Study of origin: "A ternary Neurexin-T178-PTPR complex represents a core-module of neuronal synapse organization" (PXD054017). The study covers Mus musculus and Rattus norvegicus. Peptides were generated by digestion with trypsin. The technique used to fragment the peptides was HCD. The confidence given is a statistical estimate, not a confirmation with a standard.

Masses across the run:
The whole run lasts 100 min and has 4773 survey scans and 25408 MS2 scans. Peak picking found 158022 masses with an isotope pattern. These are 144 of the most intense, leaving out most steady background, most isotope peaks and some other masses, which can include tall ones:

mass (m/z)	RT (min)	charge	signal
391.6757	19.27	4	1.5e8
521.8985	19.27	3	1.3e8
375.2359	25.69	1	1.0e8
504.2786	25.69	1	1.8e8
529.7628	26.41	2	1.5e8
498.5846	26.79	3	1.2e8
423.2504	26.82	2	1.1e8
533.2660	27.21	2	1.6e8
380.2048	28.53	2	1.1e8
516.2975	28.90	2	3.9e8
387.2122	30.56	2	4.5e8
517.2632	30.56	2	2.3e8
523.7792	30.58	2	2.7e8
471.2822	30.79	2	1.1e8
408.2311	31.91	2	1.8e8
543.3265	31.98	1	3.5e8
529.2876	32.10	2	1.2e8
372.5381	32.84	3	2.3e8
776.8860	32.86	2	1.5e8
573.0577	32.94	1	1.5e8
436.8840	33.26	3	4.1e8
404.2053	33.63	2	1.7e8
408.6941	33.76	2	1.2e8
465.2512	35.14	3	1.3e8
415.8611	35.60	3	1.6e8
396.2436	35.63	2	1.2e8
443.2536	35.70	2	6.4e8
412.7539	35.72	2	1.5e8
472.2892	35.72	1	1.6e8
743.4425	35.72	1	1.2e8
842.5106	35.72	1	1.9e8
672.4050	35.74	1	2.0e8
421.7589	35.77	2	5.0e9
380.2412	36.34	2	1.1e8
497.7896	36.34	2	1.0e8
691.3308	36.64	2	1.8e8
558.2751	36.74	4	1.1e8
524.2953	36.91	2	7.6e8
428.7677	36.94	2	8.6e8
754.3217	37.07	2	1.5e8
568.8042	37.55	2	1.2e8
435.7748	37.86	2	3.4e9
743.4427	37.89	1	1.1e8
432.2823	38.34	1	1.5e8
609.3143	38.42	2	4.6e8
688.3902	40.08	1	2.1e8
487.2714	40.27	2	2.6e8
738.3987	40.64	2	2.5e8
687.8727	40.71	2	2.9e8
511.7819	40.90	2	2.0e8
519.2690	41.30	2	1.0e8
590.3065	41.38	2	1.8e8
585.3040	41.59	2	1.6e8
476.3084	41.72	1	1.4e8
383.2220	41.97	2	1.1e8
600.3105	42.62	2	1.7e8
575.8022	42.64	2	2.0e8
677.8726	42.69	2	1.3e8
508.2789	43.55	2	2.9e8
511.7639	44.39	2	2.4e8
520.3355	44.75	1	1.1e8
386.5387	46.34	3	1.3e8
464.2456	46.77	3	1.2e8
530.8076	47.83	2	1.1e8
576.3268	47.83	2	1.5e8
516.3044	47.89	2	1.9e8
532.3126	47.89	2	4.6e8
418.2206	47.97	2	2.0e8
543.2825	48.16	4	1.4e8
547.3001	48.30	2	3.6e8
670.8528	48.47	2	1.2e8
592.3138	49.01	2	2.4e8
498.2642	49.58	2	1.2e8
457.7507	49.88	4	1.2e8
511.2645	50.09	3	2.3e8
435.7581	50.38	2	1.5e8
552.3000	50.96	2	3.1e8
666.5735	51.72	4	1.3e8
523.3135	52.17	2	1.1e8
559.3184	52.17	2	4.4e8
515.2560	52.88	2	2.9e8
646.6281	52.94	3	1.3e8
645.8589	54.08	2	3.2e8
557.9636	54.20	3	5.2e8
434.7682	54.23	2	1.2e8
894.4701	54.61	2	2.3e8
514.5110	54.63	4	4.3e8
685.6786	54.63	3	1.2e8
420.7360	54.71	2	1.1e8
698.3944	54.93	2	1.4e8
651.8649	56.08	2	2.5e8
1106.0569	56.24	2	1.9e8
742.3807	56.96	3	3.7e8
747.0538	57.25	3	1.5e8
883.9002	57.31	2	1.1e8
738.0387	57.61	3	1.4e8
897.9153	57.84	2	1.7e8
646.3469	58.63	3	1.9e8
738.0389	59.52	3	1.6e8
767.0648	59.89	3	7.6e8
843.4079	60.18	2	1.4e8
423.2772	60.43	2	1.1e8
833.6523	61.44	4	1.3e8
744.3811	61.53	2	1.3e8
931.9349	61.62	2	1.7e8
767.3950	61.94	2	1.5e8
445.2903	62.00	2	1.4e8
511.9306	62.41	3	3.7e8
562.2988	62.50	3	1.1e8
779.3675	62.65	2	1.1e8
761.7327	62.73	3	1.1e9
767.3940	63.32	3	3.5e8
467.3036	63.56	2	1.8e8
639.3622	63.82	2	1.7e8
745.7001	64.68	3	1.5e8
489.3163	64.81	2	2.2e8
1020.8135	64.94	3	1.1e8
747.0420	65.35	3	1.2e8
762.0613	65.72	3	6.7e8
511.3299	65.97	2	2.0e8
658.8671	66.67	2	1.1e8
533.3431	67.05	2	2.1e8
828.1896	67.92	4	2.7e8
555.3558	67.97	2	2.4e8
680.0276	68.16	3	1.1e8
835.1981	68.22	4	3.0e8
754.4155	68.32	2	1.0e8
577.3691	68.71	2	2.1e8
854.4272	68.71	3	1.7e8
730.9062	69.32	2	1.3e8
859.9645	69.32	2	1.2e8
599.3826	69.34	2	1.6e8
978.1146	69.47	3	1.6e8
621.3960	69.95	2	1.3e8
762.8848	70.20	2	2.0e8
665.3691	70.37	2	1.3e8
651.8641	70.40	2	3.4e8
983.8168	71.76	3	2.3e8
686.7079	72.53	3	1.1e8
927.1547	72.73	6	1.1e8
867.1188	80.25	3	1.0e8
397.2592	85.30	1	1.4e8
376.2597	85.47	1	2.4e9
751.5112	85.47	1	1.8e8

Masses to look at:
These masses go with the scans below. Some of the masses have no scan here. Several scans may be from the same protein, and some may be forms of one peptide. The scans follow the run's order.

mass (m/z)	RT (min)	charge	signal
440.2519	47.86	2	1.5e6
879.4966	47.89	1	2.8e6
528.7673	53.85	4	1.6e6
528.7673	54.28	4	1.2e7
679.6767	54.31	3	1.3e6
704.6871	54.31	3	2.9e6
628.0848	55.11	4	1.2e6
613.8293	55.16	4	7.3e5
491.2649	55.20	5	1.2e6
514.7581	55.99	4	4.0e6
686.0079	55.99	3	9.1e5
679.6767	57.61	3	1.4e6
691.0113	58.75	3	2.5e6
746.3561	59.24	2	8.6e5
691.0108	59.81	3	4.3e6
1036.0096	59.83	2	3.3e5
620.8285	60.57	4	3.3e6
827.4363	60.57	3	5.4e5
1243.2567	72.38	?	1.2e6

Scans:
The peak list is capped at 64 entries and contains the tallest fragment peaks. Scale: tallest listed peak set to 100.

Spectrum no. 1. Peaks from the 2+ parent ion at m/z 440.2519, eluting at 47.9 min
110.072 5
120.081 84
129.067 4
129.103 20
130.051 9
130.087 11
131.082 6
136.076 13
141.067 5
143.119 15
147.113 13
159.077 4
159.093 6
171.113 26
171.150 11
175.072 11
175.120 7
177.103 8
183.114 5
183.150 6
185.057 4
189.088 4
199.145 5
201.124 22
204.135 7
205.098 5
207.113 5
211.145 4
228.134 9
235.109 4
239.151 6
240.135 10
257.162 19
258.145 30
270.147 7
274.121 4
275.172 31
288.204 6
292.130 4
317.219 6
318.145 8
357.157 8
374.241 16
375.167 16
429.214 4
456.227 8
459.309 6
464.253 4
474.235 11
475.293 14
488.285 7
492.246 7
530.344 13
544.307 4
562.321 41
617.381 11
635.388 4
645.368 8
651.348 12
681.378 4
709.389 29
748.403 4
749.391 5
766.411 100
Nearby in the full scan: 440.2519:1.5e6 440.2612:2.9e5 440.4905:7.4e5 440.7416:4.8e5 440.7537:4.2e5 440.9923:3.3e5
What each peak is:
| m/z | ion |
|---|---|
| 147.11 | y1+ +K |
| 275.17 | y2+ +Q |
| 374.24 | y3+ +V |
| 475.29 | y4+ +T |
| 562.32 | y5+ +S |
| 709.39 | y6+ +F |
| 766.41 | y7+ +G |
| 171.11 | b2+ +IG |
| 129.10 | y1-H2O+ |
| 130.09 | y1-NH3+ |
| 257.16 | y2-H2O+ |
| 258.15 | y2-NH3+ |
| 544.31 | y5-H2O+ |
| 748.40 | y7-H2O+ |
| 749.39 | y7-NH3+ |
| 143.12 | a2+ |
| 177.10 | int(GF-CO) |
| 183.11 | int(TV-H2O) |
| 189.09 | int(ST) |
| 201.12 | int(TV) |
| 205.10 | int(GF) |
| 207.11 | int(FS-CO) |
| 228.13 | int(VQ) |
| 235.11 | int(FS) |
| 274.12 | int(GFS-H2O) |
| 292.13 | int(GFS) |
| 120.08 | immonium F |
What it could be:
#1 IGFSTVQK, 0.99
Protein: Neurexin-1 (Nrxn1, Q63372, Rattus norvegicus)

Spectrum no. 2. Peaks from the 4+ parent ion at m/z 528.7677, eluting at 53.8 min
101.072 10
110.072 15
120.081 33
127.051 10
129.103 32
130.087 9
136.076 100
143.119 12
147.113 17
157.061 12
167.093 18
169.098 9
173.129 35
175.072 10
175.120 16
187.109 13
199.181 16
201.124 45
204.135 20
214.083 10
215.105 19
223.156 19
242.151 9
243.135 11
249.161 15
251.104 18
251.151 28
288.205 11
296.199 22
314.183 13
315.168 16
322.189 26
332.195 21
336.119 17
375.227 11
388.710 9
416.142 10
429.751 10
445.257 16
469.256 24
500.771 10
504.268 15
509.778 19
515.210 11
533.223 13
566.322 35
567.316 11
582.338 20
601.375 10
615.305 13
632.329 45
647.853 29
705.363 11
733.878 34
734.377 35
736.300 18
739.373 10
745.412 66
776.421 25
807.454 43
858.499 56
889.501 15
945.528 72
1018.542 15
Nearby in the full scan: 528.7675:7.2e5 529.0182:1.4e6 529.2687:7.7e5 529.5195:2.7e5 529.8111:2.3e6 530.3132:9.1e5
What each peak is:
| m/z | ion |
|---|---|
| 147.11 | y1+ +K |
| 204.14 | y2+ +G |
| 332.20 | y3+ +Q |
| 469.26 | y4+ +H |
| 582.34 | y5+ +I |
| 776.42 | y6+ +H[+57.0215] |
| 388.71 | y6++ |
| 889.50 | y7+ +L |
| 445.26 | y7++ |
| 1018.54 | y8+ +E |
| 509.78 | y8++ |
| 566.32 | y9++ +L |
| 647.85 | y10++ +Y |
| 705.36 | y11++ +D |
| 733.88 | y12++ +G |
| 215.11 | b2+ +VD |
| 533.22 | b6+ |
| 129.10 | y1-H2O+ |
| 130.09 | y1-NH3+ |
| 314.18 | y3-H2O+ |
| 315.17 | y3-NH3+ |
| 500.77 | y8-H2O++ |
| 515.21 | b6-H2O+ |
| 187.11 | a2+ |
| 336.12 | int(GDY) |
| 101.07 | immonium Q |
| 110.07 | immonium H |
| 136.08 | immonium Y |
| 734.38 | y12++ isotope |
What it could be:
#1 VDSSSGLGDYLELH[+57.0215]IHQGK, 0.90
Protein: Neurexin-1 (Nrxn1, Q63372, Rattus norvegicus)

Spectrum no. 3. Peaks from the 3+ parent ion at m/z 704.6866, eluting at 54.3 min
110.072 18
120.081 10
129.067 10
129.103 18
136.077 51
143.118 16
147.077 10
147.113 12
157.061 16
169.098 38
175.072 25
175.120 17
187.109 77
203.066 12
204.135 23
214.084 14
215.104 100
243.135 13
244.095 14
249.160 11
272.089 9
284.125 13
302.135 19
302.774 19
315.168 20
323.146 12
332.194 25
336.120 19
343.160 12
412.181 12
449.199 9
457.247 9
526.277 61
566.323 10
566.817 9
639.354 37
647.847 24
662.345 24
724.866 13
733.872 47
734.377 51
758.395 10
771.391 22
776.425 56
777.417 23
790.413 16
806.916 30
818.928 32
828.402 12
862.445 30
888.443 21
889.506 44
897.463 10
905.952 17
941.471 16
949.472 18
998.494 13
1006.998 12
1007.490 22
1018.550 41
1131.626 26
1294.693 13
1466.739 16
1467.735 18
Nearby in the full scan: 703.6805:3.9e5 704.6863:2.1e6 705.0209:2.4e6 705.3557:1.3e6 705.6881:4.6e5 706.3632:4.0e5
Same neutral mass as scan 2, at another charge and at about the same time. A modification may sit on another residue here, which would move the fragments between the two sites. Recurring here: scan 2's y2+, y3+, y6+, y7+, y8+, y9++, y10++ and y12++.
What each peak is:
| m/z | ion |
|---|---|
| 147.11 | y1+ +K |
| 204.14 | y2+ +G |
| 332.19 | y3+ +Q |
| 526.28 | y4+ +H[+57.0215] |
| 639.35 | y5+ +I |
| 776.43 | y6+ +H |
| 889.51 | y7+ +L |
| 1018.55 | y8+ +E |
| 1131.63 | y9+ +L |
| 566.32 | y9++ |
| 1294.69 | y10+ +Y |
| 647.85 | y10++ |
| 1466.74 | y12+ +GD |
| 733.87 | y12++ |
| 790.41 | y13++ +L |
| 818.93 | y14++ +G |
| 862.45 | y15++ +S |
| 905.95 | y16++ +S |
| 949.47 | y17++ +S |
| 1007.00 | y18++ +D |
| 215.10 | b2+ +VD |
| 302.14 | b3+ +S |
| 129.10 | y1-H2O+ |
| 315.17 | y3-NH3+ |
| 724.87 | y12-H2O++ |
| 284.13 | b3-H2O+ |
| 187.11 | a2+ |
| 147.08 | int(SS-CO) |
| 157.06 | int(SS-H2O) |
| 175.07 | int(SS) |
| 203.07 | int(DS) |
| 243.14 | int(LE) |
| 323.15 | int(H[+57.0215]Q) |
| 336.12 | int(GDY) |
| 343.16 | int(GLGD) |
| 110.07 | immonium H |
| 136.08 | immonium Y |
| 734.38 | y12++ isotope |
| 1467.74 | y12+ isotope |
What it could be:
#1 VDSSSGLGDYLELHIH[+57.0215]QGK, 0.90
Protein: Neurexin-1 (Nrxn1, Q63372, Rattus norvegicus)

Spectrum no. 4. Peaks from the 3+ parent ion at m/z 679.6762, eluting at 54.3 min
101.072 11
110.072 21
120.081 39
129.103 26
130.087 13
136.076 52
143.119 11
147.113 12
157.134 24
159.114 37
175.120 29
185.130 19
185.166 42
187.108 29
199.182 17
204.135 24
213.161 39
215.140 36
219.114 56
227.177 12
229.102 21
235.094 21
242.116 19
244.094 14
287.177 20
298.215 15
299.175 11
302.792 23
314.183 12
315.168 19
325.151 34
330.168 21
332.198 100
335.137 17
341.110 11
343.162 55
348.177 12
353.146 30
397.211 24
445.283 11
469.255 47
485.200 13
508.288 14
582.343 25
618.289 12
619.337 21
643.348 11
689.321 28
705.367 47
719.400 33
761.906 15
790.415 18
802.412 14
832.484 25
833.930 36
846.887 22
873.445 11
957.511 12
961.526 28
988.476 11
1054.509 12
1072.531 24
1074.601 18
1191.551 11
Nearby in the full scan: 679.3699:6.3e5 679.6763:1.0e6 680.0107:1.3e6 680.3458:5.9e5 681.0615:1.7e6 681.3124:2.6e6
What each peak is:
| m/z | ion |
|---|---|
| 147.11 | y1+ +K |
| 204.14 | y2+ +G |
| 332.20 | y3+ +Q |
| 469.26 | y4+ +H |
| 582.34 | y5+ +I |
| 719.40 | y6+ +H |
| 832.48 | y7+ +L |
| 961.53 | y8+ +E |
| 1074.60 | y9+ +L |
| 619.34 | y10++ +Y |
| 705.37 | y12++ +GD |
| 761.91 | y13++ +L |
| 790.42 | y14++ +G |
| 833.93 | y15++ +S |
| 129.10 | y1-H2O+ |
| 130.09 | y1-NH3+ |
| 187.11 | y2-NH3+ |
| 314.18 | y3-H2O+ |
| 315.17 | y3-NH3+ |
| 353.15 | b4-H2O+ |
| 343.16 | int(GLGD) |
| 101.07 | immonium Q |
| 110.07 | immonium H |
| 136.08 | immonium Y |
What it could be:
#1 VD[-18.0106]SSSGLGDYLELHIHQGK, 0.40
#2 VDSS[-18.0106]SGLGDYLELHIHQGK, 0.25
#3 VDS[-18.0106]SSGLGDYLELHIHQGK, 0.20
The site of the modification is ambiguous.
Protein: Neurexin-1 (Nrxn1, Q63372, Rattus norvegicus)

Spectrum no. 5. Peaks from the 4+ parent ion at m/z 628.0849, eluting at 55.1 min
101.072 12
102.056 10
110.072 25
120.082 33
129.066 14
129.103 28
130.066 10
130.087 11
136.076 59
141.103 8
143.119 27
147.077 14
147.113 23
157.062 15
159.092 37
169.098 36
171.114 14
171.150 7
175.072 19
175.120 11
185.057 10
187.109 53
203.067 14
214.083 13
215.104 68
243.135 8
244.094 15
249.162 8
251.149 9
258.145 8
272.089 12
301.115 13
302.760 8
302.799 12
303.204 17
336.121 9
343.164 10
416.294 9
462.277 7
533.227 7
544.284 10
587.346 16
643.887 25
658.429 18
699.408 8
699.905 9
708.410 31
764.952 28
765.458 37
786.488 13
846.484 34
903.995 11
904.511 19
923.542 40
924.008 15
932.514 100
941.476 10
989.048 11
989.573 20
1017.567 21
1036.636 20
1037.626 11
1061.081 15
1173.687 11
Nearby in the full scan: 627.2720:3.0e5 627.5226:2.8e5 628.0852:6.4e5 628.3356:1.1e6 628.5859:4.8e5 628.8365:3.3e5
Against scan 2, this peptide measures about 397.27 Da heavier. Shared peaks include scan 2's b2+, b6+ and y1+. Moved by the same mass, divided by the ion's charge: that scan's y6+ to 1173.69 (y10+ here), y6++ to 587.35 (y10++ here), y7++ to 643.89 (y11++ here), y8++ to 708.41 (y12++ here), y9++ to 764.95 (y13++ here).
What each peak is:
| m/z | ion |
|---|---|
| 147.11 | y1+ +K |
| 303.20 | y3+ +GV |
| 416.29 | y4+ +I |
| 658.43 | y6+ +GK[+57.0215] |
| 786.49 | y7+ +Q |
| 923.54 | y8+ +H |
| 462.28 | y8++ |
| 1036.64 | y9+ +I |
| 1173.69 | y10+ +H |
| 587.35 | y10++ |
| 643.89 | y11++ +L |
| 708.41 | y12++ +E |
| 764.95 | y13++ +L |
| 846.48 | y14++ +Y |
| 904.00 | y15++ +D |
| 932.51 | y16++ +G |
| 989.05 | y17++ +L |
| 1017.57 | y18++ +G |
| 1061.08 | y19++ +S |
| 215.10 | b2+ +VD |
| 533.23 | b6+ |
| 129.10 | y1-H2O+ |
| 130.09 | y1-NH3+ |
| 699.41 | y12-H2O++ |
| 699.91 | y12-NH3++ |
| 924.01 | y16-NH3++ |
| 187.11 | a2+ |
| 143.12 | int(GL-CO) |
| 147.08 | int(SS-CO) |
| 157.06 | int(SS-H2O) |
| 171.11 | int(GL) |
| 175.07 | int(SS) |
| 185.06 | int(DS-H2O) |
| 203.07 | int(DS) |
| 243.14 | int(LE) |
| 258.15 | int(SGL) |
| 336.12 | int(GDY) |
| 343.16 | int(GLGD) |
| 101.07 | immonium Q |
| 102.06 | immonium E |
| 110.07 | immonium H |
| 136.08 | immonium Y |
| 765.46 | y13++ isotope |
What it could be:
#1 VDSSSGLGDYLELHIHQGK[+57.0215]IGVK, 0.70
Protein: Neurexin-1 (Nrxn1, Q63372, Rattus norvegicus), if the peptide is right

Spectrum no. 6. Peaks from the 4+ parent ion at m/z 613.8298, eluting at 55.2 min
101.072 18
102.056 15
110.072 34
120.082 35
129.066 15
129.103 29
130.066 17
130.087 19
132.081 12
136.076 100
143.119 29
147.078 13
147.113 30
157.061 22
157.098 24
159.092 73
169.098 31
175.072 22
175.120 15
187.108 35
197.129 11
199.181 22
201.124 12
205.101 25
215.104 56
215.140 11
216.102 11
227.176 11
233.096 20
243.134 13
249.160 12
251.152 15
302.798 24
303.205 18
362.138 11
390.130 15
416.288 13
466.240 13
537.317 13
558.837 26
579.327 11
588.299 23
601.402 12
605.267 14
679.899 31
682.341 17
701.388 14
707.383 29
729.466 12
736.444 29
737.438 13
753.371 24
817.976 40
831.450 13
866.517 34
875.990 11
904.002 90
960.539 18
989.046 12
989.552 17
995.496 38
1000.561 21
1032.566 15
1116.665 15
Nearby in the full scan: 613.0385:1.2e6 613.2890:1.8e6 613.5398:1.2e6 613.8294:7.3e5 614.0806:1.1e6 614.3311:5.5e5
Compared with scan 2, the neutral mass is about 340.25 Da heavier. The peaks in common include scan 2's b2+ and y1+. Moved by the same mass, divided by the ion's charge: that scan's y6+ to 1116.67 (y10+ here), y6++ to 558.84 (y10++ here), y8++ to 679.90 (y12++ here), y9++ to 736.44 (y13++ here), y10++ to 817.98 (y14++ here).
What each peak is:
| m/z | ion |
|---|---|
| 147.11 | y1+ +K |
| 303.21 | y3+ +GV |
| 416.29 | y4+ +I |
| 601.40 | y6+ +GK |
| 729.47 | y7+ +Q |
| 866.52 | y8+ +H |
| 1116.67 | y10+ +HI |
| 558.84 | y10++ |
| 679.90 | y12++ +EL |
| 736.44 | y13++ +L |
| 817.98 | y14++ +Y |
| 904.00 | y16++ +GD |
| 960.54 | y17++ +L |
| 989.05 | y18++ +G |
| 1032.57 | y19++ +S |
| 215.10 | b2+ +VD |
| 129.10 | y1-H2O+ |
| 130.09 | y1-NH3+ |
| 187.11 | a2+ |
| 147.08 | int(SS-CO) |
| 157.06 | int(SS-H2O) |
| 157.10 | int(GV) |
| 175.07 | int(SS) |
| 215.14 | int(LE-CO) |
| 243.13 | int(LE) |
| 251.15 | int(LH) |
| 101.07 | immonium Q |
| 102.06 | immonium E |
| 110.07 | immonium H |
| 136.08 | immonium Y |
| 989.55 | y18++ isotope |
What it could be:
#1 VDSSSGLGDYLELHIHQGKIGVK, 0.99
Protein: Neurexin-1 (Nrxn1, Q63372, Rattus norvegicus)

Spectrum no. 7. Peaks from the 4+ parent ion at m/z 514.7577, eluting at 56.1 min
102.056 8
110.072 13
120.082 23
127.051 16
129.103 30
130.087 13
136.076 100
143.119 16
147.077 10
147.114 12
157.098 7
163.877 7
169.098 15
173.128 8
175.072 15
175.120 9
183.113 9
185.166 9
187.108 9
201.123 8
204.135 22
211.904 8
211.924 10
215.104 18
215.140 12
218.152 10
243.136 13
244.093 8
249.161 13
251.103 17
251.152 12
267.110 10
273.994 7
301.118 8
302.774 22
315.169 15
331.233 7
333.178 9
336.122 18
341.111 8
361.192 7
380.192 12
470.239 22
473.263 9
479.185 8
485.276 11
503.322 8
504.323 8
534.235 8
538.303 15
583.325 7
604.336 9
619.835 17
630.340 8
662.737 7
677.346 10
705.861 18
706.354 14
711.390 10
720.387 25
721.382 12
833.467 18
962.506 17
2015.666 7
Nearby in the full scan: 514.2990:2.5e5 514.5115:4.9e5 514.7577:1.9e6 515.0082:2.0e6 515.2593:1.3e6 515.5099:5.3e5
Compared with scan 3, the neutral mass is about 56.04 Da lighter. Recurring here: scan 3's b2+, y1+ and y2+. Moved by the same mass: scan 3's y4+ to 470.24, y5+ to 583.33, y6+ to 720.39, y7+ to 833.47, y8+ to 962.51.
What each peak is:
| m/z | ion |
|---|---|
| 147.11 | y1+ +K |
| 204.14 | y2+ +G |
| 333.18 | y3+ +Q[+0.9840] |
| 470.24 | y4+ +H |
| 583.33 | y5+ +I |
| 720.39 | y6+ +H |
| 833.47 | y7+ +L |
| 962.51 | y8+ +E |
| 538.30 | y9++ +L |
| 619.84 | y10++ +Y |
| 677.35 | y11++ +D |
| 705.86 | y12++ +G |
| 215.10 | b2+ +VD |
| 129.10 | y1-H2O+ |
| 130.09 | y1-NH3+ |
| 315.17 | y3-H2O+ |
| 187.11 | a2+ |
| 336.12 | int(GDY) |
| 380.19 | int(ELH) |
| 102.06 | immonium E |
| 110.07 | immonium H |
| 136.08 | immonium Y |
What it could be:
#1 VDSSSGLGDYLELHIHQ[+0.9840]GK, 0.99
Protein: Neurexin-1 (Nrxn1, Q63372, Rattus norvegicus)

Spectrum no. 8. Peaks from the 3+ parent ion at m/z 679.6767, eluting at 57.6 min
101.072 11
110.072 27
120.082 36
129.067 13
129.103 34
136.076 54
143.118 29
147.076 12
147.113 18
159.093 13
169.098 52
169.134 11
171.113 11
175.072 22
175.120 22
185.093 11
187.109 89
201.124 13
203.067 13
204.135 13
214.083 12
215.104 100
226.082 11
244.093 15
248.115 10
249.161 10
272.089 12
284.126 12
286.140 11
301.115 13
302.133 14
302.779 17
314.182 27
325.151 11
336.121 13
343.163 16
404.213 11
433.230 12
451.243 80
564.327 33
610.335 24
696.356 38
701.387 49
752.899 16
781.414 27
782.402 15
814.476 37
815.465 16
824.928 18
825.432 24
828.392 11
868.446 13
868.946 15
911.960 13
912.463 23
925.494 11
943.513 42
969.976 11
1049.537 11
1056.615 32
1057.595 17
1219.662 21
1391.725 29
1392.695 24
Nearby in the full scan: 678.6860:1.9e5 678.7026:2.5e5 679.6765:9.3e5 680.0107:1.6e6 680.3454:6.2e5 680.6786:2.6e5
What each peak is: -
What it could be: no reliable match

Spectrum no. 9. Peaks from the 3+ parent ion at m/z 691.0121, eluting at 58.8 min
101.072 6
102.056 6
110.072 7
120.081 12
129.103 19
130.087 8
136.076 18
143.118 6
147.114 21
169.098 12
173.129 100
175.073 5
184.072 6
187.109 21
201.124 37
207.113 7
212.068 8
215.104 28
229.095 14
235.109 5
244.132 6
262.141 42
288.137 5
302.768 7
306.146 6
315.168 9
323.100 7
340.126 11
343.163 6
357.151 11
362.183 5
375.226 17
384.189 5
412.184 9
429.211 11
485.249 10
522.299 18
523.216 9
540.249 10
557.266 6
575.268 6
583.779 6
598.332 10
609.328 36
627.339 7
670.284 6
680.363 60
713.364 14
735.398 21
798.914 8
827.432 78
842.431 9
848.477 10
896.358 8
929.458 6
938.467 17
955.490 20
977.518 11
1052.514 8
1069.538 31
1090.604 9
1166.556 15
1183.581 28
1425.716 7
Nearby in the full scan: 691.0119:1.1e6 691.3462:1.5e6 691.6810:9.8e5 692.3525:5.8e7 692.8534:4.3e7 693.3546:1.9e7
Against scan 3, the neutral mass is about 41.02 Da lighter. Shared peaks include that scan's b2+ and y1+. Moved by the same mass: that scan's y4+ to 485.25, y5+ to 598.33, y6+ to 735.40, y7+ to 848.48, y8+ to 977.52.
What each peak is:
| m/z | ion |
|---|---|
| 147.11 | y1+ +K |
| 485.25 | y4+ +H[+15.9949]QG |
| 598.33 | y5+ +I |
| 735.40 | y6+ +H |
| 848.48 | y7+ +L |
| 977.52 | y8+ +E |
| 1090.60 | y9+ +L |
| 627.34 | y10++ +Y |
| 1425.72 | y12+ +GD |
| 713.36 | y12++ |
| 215.10 | b2+ +VD |
| 129.10 | y1-H2O+ |
| 130.09 | y1-NH3+ |
| 315.17 | y3-NH3+ |
| 187.11 | a2+ |
| 343.16 | int(GLGD) |
| 101.07 | immonium Q |
| 102.06 | immonium E |
| 110.07 | immonium H |
| 136.08 | immonium Y |
What it could be:
#1 VDSSSGLGDYLELHIH[+15.9949]QGK, 0.75
Protein: Neurexin-1 (Nrxn1, Q63372, Rattus norvegicus), if the peptide is right

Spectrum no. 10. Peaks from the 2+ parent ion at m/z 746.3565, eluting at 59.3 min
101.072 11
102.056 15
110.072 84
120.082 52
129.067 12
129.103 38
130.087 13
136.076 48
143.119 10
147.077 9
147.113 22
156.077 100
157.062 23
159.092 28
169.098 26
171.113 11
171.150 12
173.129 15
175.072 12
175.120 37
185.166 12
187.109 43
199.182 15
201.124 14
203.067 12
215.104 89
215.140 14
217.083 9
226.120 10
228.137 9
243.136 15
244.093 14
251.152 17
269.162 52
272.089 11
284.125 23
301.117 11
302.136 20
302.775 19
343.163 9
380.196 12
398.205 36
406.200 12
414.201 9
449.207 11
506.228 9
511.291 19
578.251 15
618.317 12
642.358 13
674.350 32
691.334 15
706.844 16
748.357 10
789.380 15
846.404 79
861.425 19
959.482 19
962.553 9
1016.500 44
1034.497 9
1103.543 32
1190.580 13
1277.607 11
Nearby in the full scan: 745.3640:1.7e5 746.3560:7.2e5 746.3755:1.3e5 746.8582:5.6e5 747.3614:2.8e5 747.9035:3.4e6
Against scan 3, this peptide measures about 620.34 Da lighter. The peaks in common include scan 3's b2+ and b3+. Moved by the same mass: that scan's y7+ to 269.16 (y2+ here), y8+ to 398.21 (y3+ here), y9+ to 511.29 (y4+ here), y10+ to 674.35 (y5+ here), y12+ to 846.40 (y7+ here).
What each peak is:
| m/z | ion |
|---|---|
| 156.08 | y1+ +H |
| 269.16 | y2+ +L |
| 398.21 | y3+ +E |
| 511.29 | y4+ +L |
| 674.35 | y5+ +Y |
| 789.38 | y6+ +D |
| 846.40 | y7+ +G |
| 959.48 | y8+ +L |
| 1016.50 | y9+ +G |
| 1103.54 | y10+ +S |
| 1190.58 | y11+ +S |
| 1277.61 | y12+ +S |
| 215.10 | b2+ +VD |
| 302.14 | b3+ +S |
| 251.15 | y2-H2O+ |
| 380.20 | y3-H2O+ |
| 284.13 | b3-H2O+ |
| 187.11 | a2+ |
| 143.12 | int(GL-CO) |
| 147.08 | int(SS-CO) |
| 157.06 | int(SS-H2O) |
| 171.11 | int(GL) |
| 175.07 | int(SS) |
| 203.07 | int(DS) |
| 215.14 | int(LE-CO) |
| 228.14 | int(GLG) |
| 243.14 | int(LE) |
| 343.16 | int(GLGD) |
| 406.20 | int(YLE) |
| 449.21 | int(LGDY) |
| 102.06 | immonium E |
| 110.07 | immonium H |
| 136.08 | immonium Y |
What it could be:
#1 VDSSSGLGDYLELH, 0.99
Protein: Neurexin-1 (Nrxn1, Q63372, Rattus norvegicus)

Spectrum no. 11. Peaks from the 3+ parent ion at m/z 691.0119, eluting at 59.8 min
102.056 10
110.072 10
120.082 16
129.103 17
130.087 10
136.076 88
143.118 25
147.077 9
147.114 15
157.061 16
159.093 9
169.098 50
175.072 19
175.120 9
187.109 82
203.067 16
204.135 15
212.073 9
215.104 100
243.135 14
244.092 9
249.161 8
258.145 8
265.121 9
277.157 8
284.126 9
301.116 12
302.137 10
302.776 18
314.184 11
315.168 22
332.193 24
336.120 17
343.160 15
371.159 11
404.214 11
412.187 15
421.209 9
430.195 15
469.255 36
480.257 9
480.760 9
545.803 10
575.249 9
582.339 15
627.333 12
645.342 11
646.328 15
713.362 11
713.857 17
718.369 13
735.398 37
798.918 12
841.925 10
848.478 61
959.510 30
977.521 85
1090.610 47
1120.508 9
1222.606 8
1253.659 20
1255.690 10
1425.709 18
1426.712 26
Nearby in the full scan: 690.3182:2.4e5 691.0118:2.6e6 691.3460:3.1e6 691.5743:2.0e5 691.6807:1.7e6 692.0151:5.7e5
Relative to scan 3, the neutral mass is about 41.02 Da lighter. Shared peaks include that scan's b2+, b3+, y1+, y2+ and y3+. Moved by the same mass, divided by the ion's charge: scan 3's y6+ to 735.40, y7+ to 848.48, y8+ to 977.52, y9+ to 1090.61, y9++ to 545.80.
What each peak is:
| m/z | ion |
|---|---|
| 147.11 | y1+ +K |
| 204.14 | y2+ +G |
| 332.19 | y3+ +Q |
| 469.26 | y4+ +H |
| 582.34 | y5+ +I |
| 735.40 | y6+ +H[+15.9949] |
| 848.48 | y7+ +L |
| 977.52 | y8+ +E |
| 1090.61 | y9+ +L |
| 545.80 | y9++ |
| 1253.66 | y10+ +Y |
| 627.33 | y10++ |
| 1425.71 | y12+ +GD |
| 713.36 | y12++ |
| 841.93 | y15++ +SGL |
| 215.10 | b2+ +VD |
| 302.14 | b3+ +S |
| 129.10 | y1-H2O+ |
| 130.09 | y1-NH3+ |
| 314.18 | y3-H2O+ |
| 315.17 | y3-NH3+ |
| 718.37 | y6-NH3+ |
| 959.51 | y8-H2O+ |
| 480.26 | y8-H2O++ |
| 284.13 | b3-H2O+ |
| 371.16 | b4-H2O+ |
| 187.11 | a2+ |
| 147.08 | int(SS-CO) |
| 157.06 | int(SS-H2O) |
| 175.07 | int(SS) |
| 203.07 | int(DS) |
| 243.14 | int(LE) |
| 249.16 | int(YL-CO) |
| 258.15 | int(SGL) |
| 277.16 | int(YL) |
| 336.12 | int(GDY) |
| 343.16 | int(GLGD) |
| 102.06 | immonium E |
| 110.07 | immonium H |
| 136.08 | immonium Y |
| 480.76 | y8-H2O++ isotope |
| 713.86 | y12++ isotope |
| 1426.71 | y12+ isotope |
What it could be:
#1 VDSSSGLGDYLELH[+15.9949]IHQGK, 0.90
Protein: Neurexin-1 (Nrxn1, Q63372, Rattus norvegicus)

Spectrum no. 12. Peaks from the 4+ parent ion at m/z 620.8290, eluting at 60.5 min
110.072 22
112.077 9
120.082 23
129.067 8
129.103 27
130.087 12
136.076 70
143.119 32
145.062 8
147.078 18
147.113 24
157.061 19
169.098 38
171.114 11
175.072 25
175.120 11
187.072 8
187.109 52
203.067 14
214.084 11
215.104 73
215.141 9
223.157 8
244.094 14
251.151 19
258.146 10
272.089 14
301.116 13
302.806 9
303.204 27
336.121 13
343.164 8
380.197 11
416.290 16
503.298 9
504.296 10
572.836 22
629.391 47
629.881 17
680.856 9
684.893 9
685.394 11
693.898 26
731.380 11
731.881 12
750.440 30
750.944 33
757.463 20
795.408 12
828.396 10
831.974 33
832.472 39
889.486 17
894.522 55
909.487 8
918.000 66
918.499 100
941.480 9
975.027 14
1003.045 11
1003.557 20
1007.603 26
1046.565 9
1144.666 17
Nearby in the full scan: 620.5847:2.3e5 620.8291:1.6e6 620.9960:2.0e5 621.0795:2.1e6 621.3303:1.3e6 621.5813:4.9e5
Against scan 6, the neutral mass is about 28.00 Da heavier. Shared peaks include that scan's b2+, y1+, y3+ and y4+. Shifted by that mass, divided by the ion's charge: that scan's y6+ to 629.39, y7+ to 757.46, y8+ to 894.52, y10+ to 1144.67, y10++ to 572.84.
What each peak is:
| m/z | ion |
|---|---|
| 147.11 | y1+ +K |
| 303.20 | y3+ +GV |
| 416.29 | y4+ +I |
| 629.39 | y6+ +GK[+27.9949] |
| 757.46 | y7+ +Q |
| 894.52 | y8+ +H |
| 1007.60 | y9+ +I |
| 1144.67 | y10+ +H |
| 572.84 | y10++ |
| 693.90 | y12++ +EL |
| 750.44 | y13++ +L |
| 831.97 | y14++ +Y |
| 889.49 | y15++ +D |
| 918.00 | y16++ +G |
| 1003.05 | y18++ +GL |
| 1046.57 | y19++ +S |
| 215.10 | b2+ +VD |
| 129.10 | y1-H2O+ |
| 130.09 | y1-NH3+ |
| 684.89 | y12-H2O++ |
| 685.39 | y12-NH3++ |
| 909.49 | y16-NH3++ |
| 187.11 | a2+ |
| 143.12 | int(GL-CO) |
| 145.06 | int(SG) |
| 147.08 | int(SS-CO) |
| 157.06 | int(SS-H2O) |
| 171.11 | int(GL) |
| 175.07 | int(SS) |
| 203.07 | int(DS) |
| 223.16 | int(LH-CO) |
| 251.15 | int(LH) |
| 258.15 | int(SGL) |
| 336.12 | int(GDY) |
| 343.16 | int(GLGD) |
| 380.20 | int(ELH) |
| 110.07 | immonium H |
| 136.08 | immonium Y |
| 750.94 | y13++ isotope |
| 832.47 | y14++ isotope |
| 918.50 | y16++ isotope |
What it could be:
#1 VDSSSGLGDYLELHIHQGK[+27.9949]IGVK, 0.90
Protein: Neurexin-1 (Nrxn1, Q63372, Rattus norvegicus)

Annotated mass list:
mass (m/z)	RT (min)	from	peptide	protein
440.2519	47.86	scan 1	IGFSTVQK	Nrxn1
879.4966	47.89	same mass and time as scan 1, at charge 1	IGFSTVQK	Nrxn1
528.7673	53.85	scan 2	VDSSSGLGDYLELH[+57.0215]IHQGK	Nrxn1
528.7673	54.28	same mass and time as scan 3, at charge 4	VDSSSGLGDYLELHIH[+57.0215]QGK	Nrxn1
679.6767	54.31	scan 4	VD[-18.0106]SSSGLGDYLELHIHQGK (site uncertain)	Nrxn1
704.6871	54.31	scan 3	VDSSSGLGDYLELHIH[+57.0215]QGK	Nrxn1
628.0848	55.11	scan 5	VDSSSGLGDYLELHIHQGK[+57.0215]IGVK (uncertain)	Nrxn1, if the peptide is right
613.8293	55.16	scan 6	VDSSSGLGDYLELHIHQGKIGVK	Nrxn1
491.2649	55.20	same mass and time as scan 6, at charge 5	VDSSSGLGDYLELHIHQGKIGVK	Nrxn1
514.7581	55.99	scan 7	VDSSSGLGDYLELHIHQ[+0.9840]GK	Nrxn1
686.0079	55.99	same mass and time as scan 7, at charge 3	VDSSSGLGDYLELHIHQ[+0.9840]GK	Nrxn1
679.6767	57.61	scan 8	not assigned	-
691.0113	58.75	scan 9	VDSSSGLGDYLELHIH[+15.9949]QGK (uncertain)	Nrxn1, if the peptide is right
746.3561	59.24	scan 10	VDSSSGLGDYLELH	Nrxn1
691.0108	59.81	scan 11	VDSSSGLGDYLELH[+15.9949]IHQGK	Nrxn1
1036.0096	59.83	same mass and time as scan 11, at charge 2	VDSSSGLGDYLELH[+15.9949]IHQGK	Nrxn1
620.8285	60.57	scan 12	VDSSSGLGDYLELHIHQGK[+27.9949]IGVK	Nrxn1
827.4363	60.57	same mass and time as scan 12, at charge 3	VDSSSGLGDYLELHIHQGK[+27.9949]IGVK	Nrxn1
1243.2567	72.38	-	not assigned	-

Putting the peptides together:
- Scans 1, 2, 3, 4, 6, 7, 10, 11 and 12: 4 peptides of Neurexin-1 (Nrxn1, Q63372, Rattus norvegicus). These scans cover residues 1177-1184 and 1191-1213 of its 1530 residues. Scans 5 and 9 may belong here too.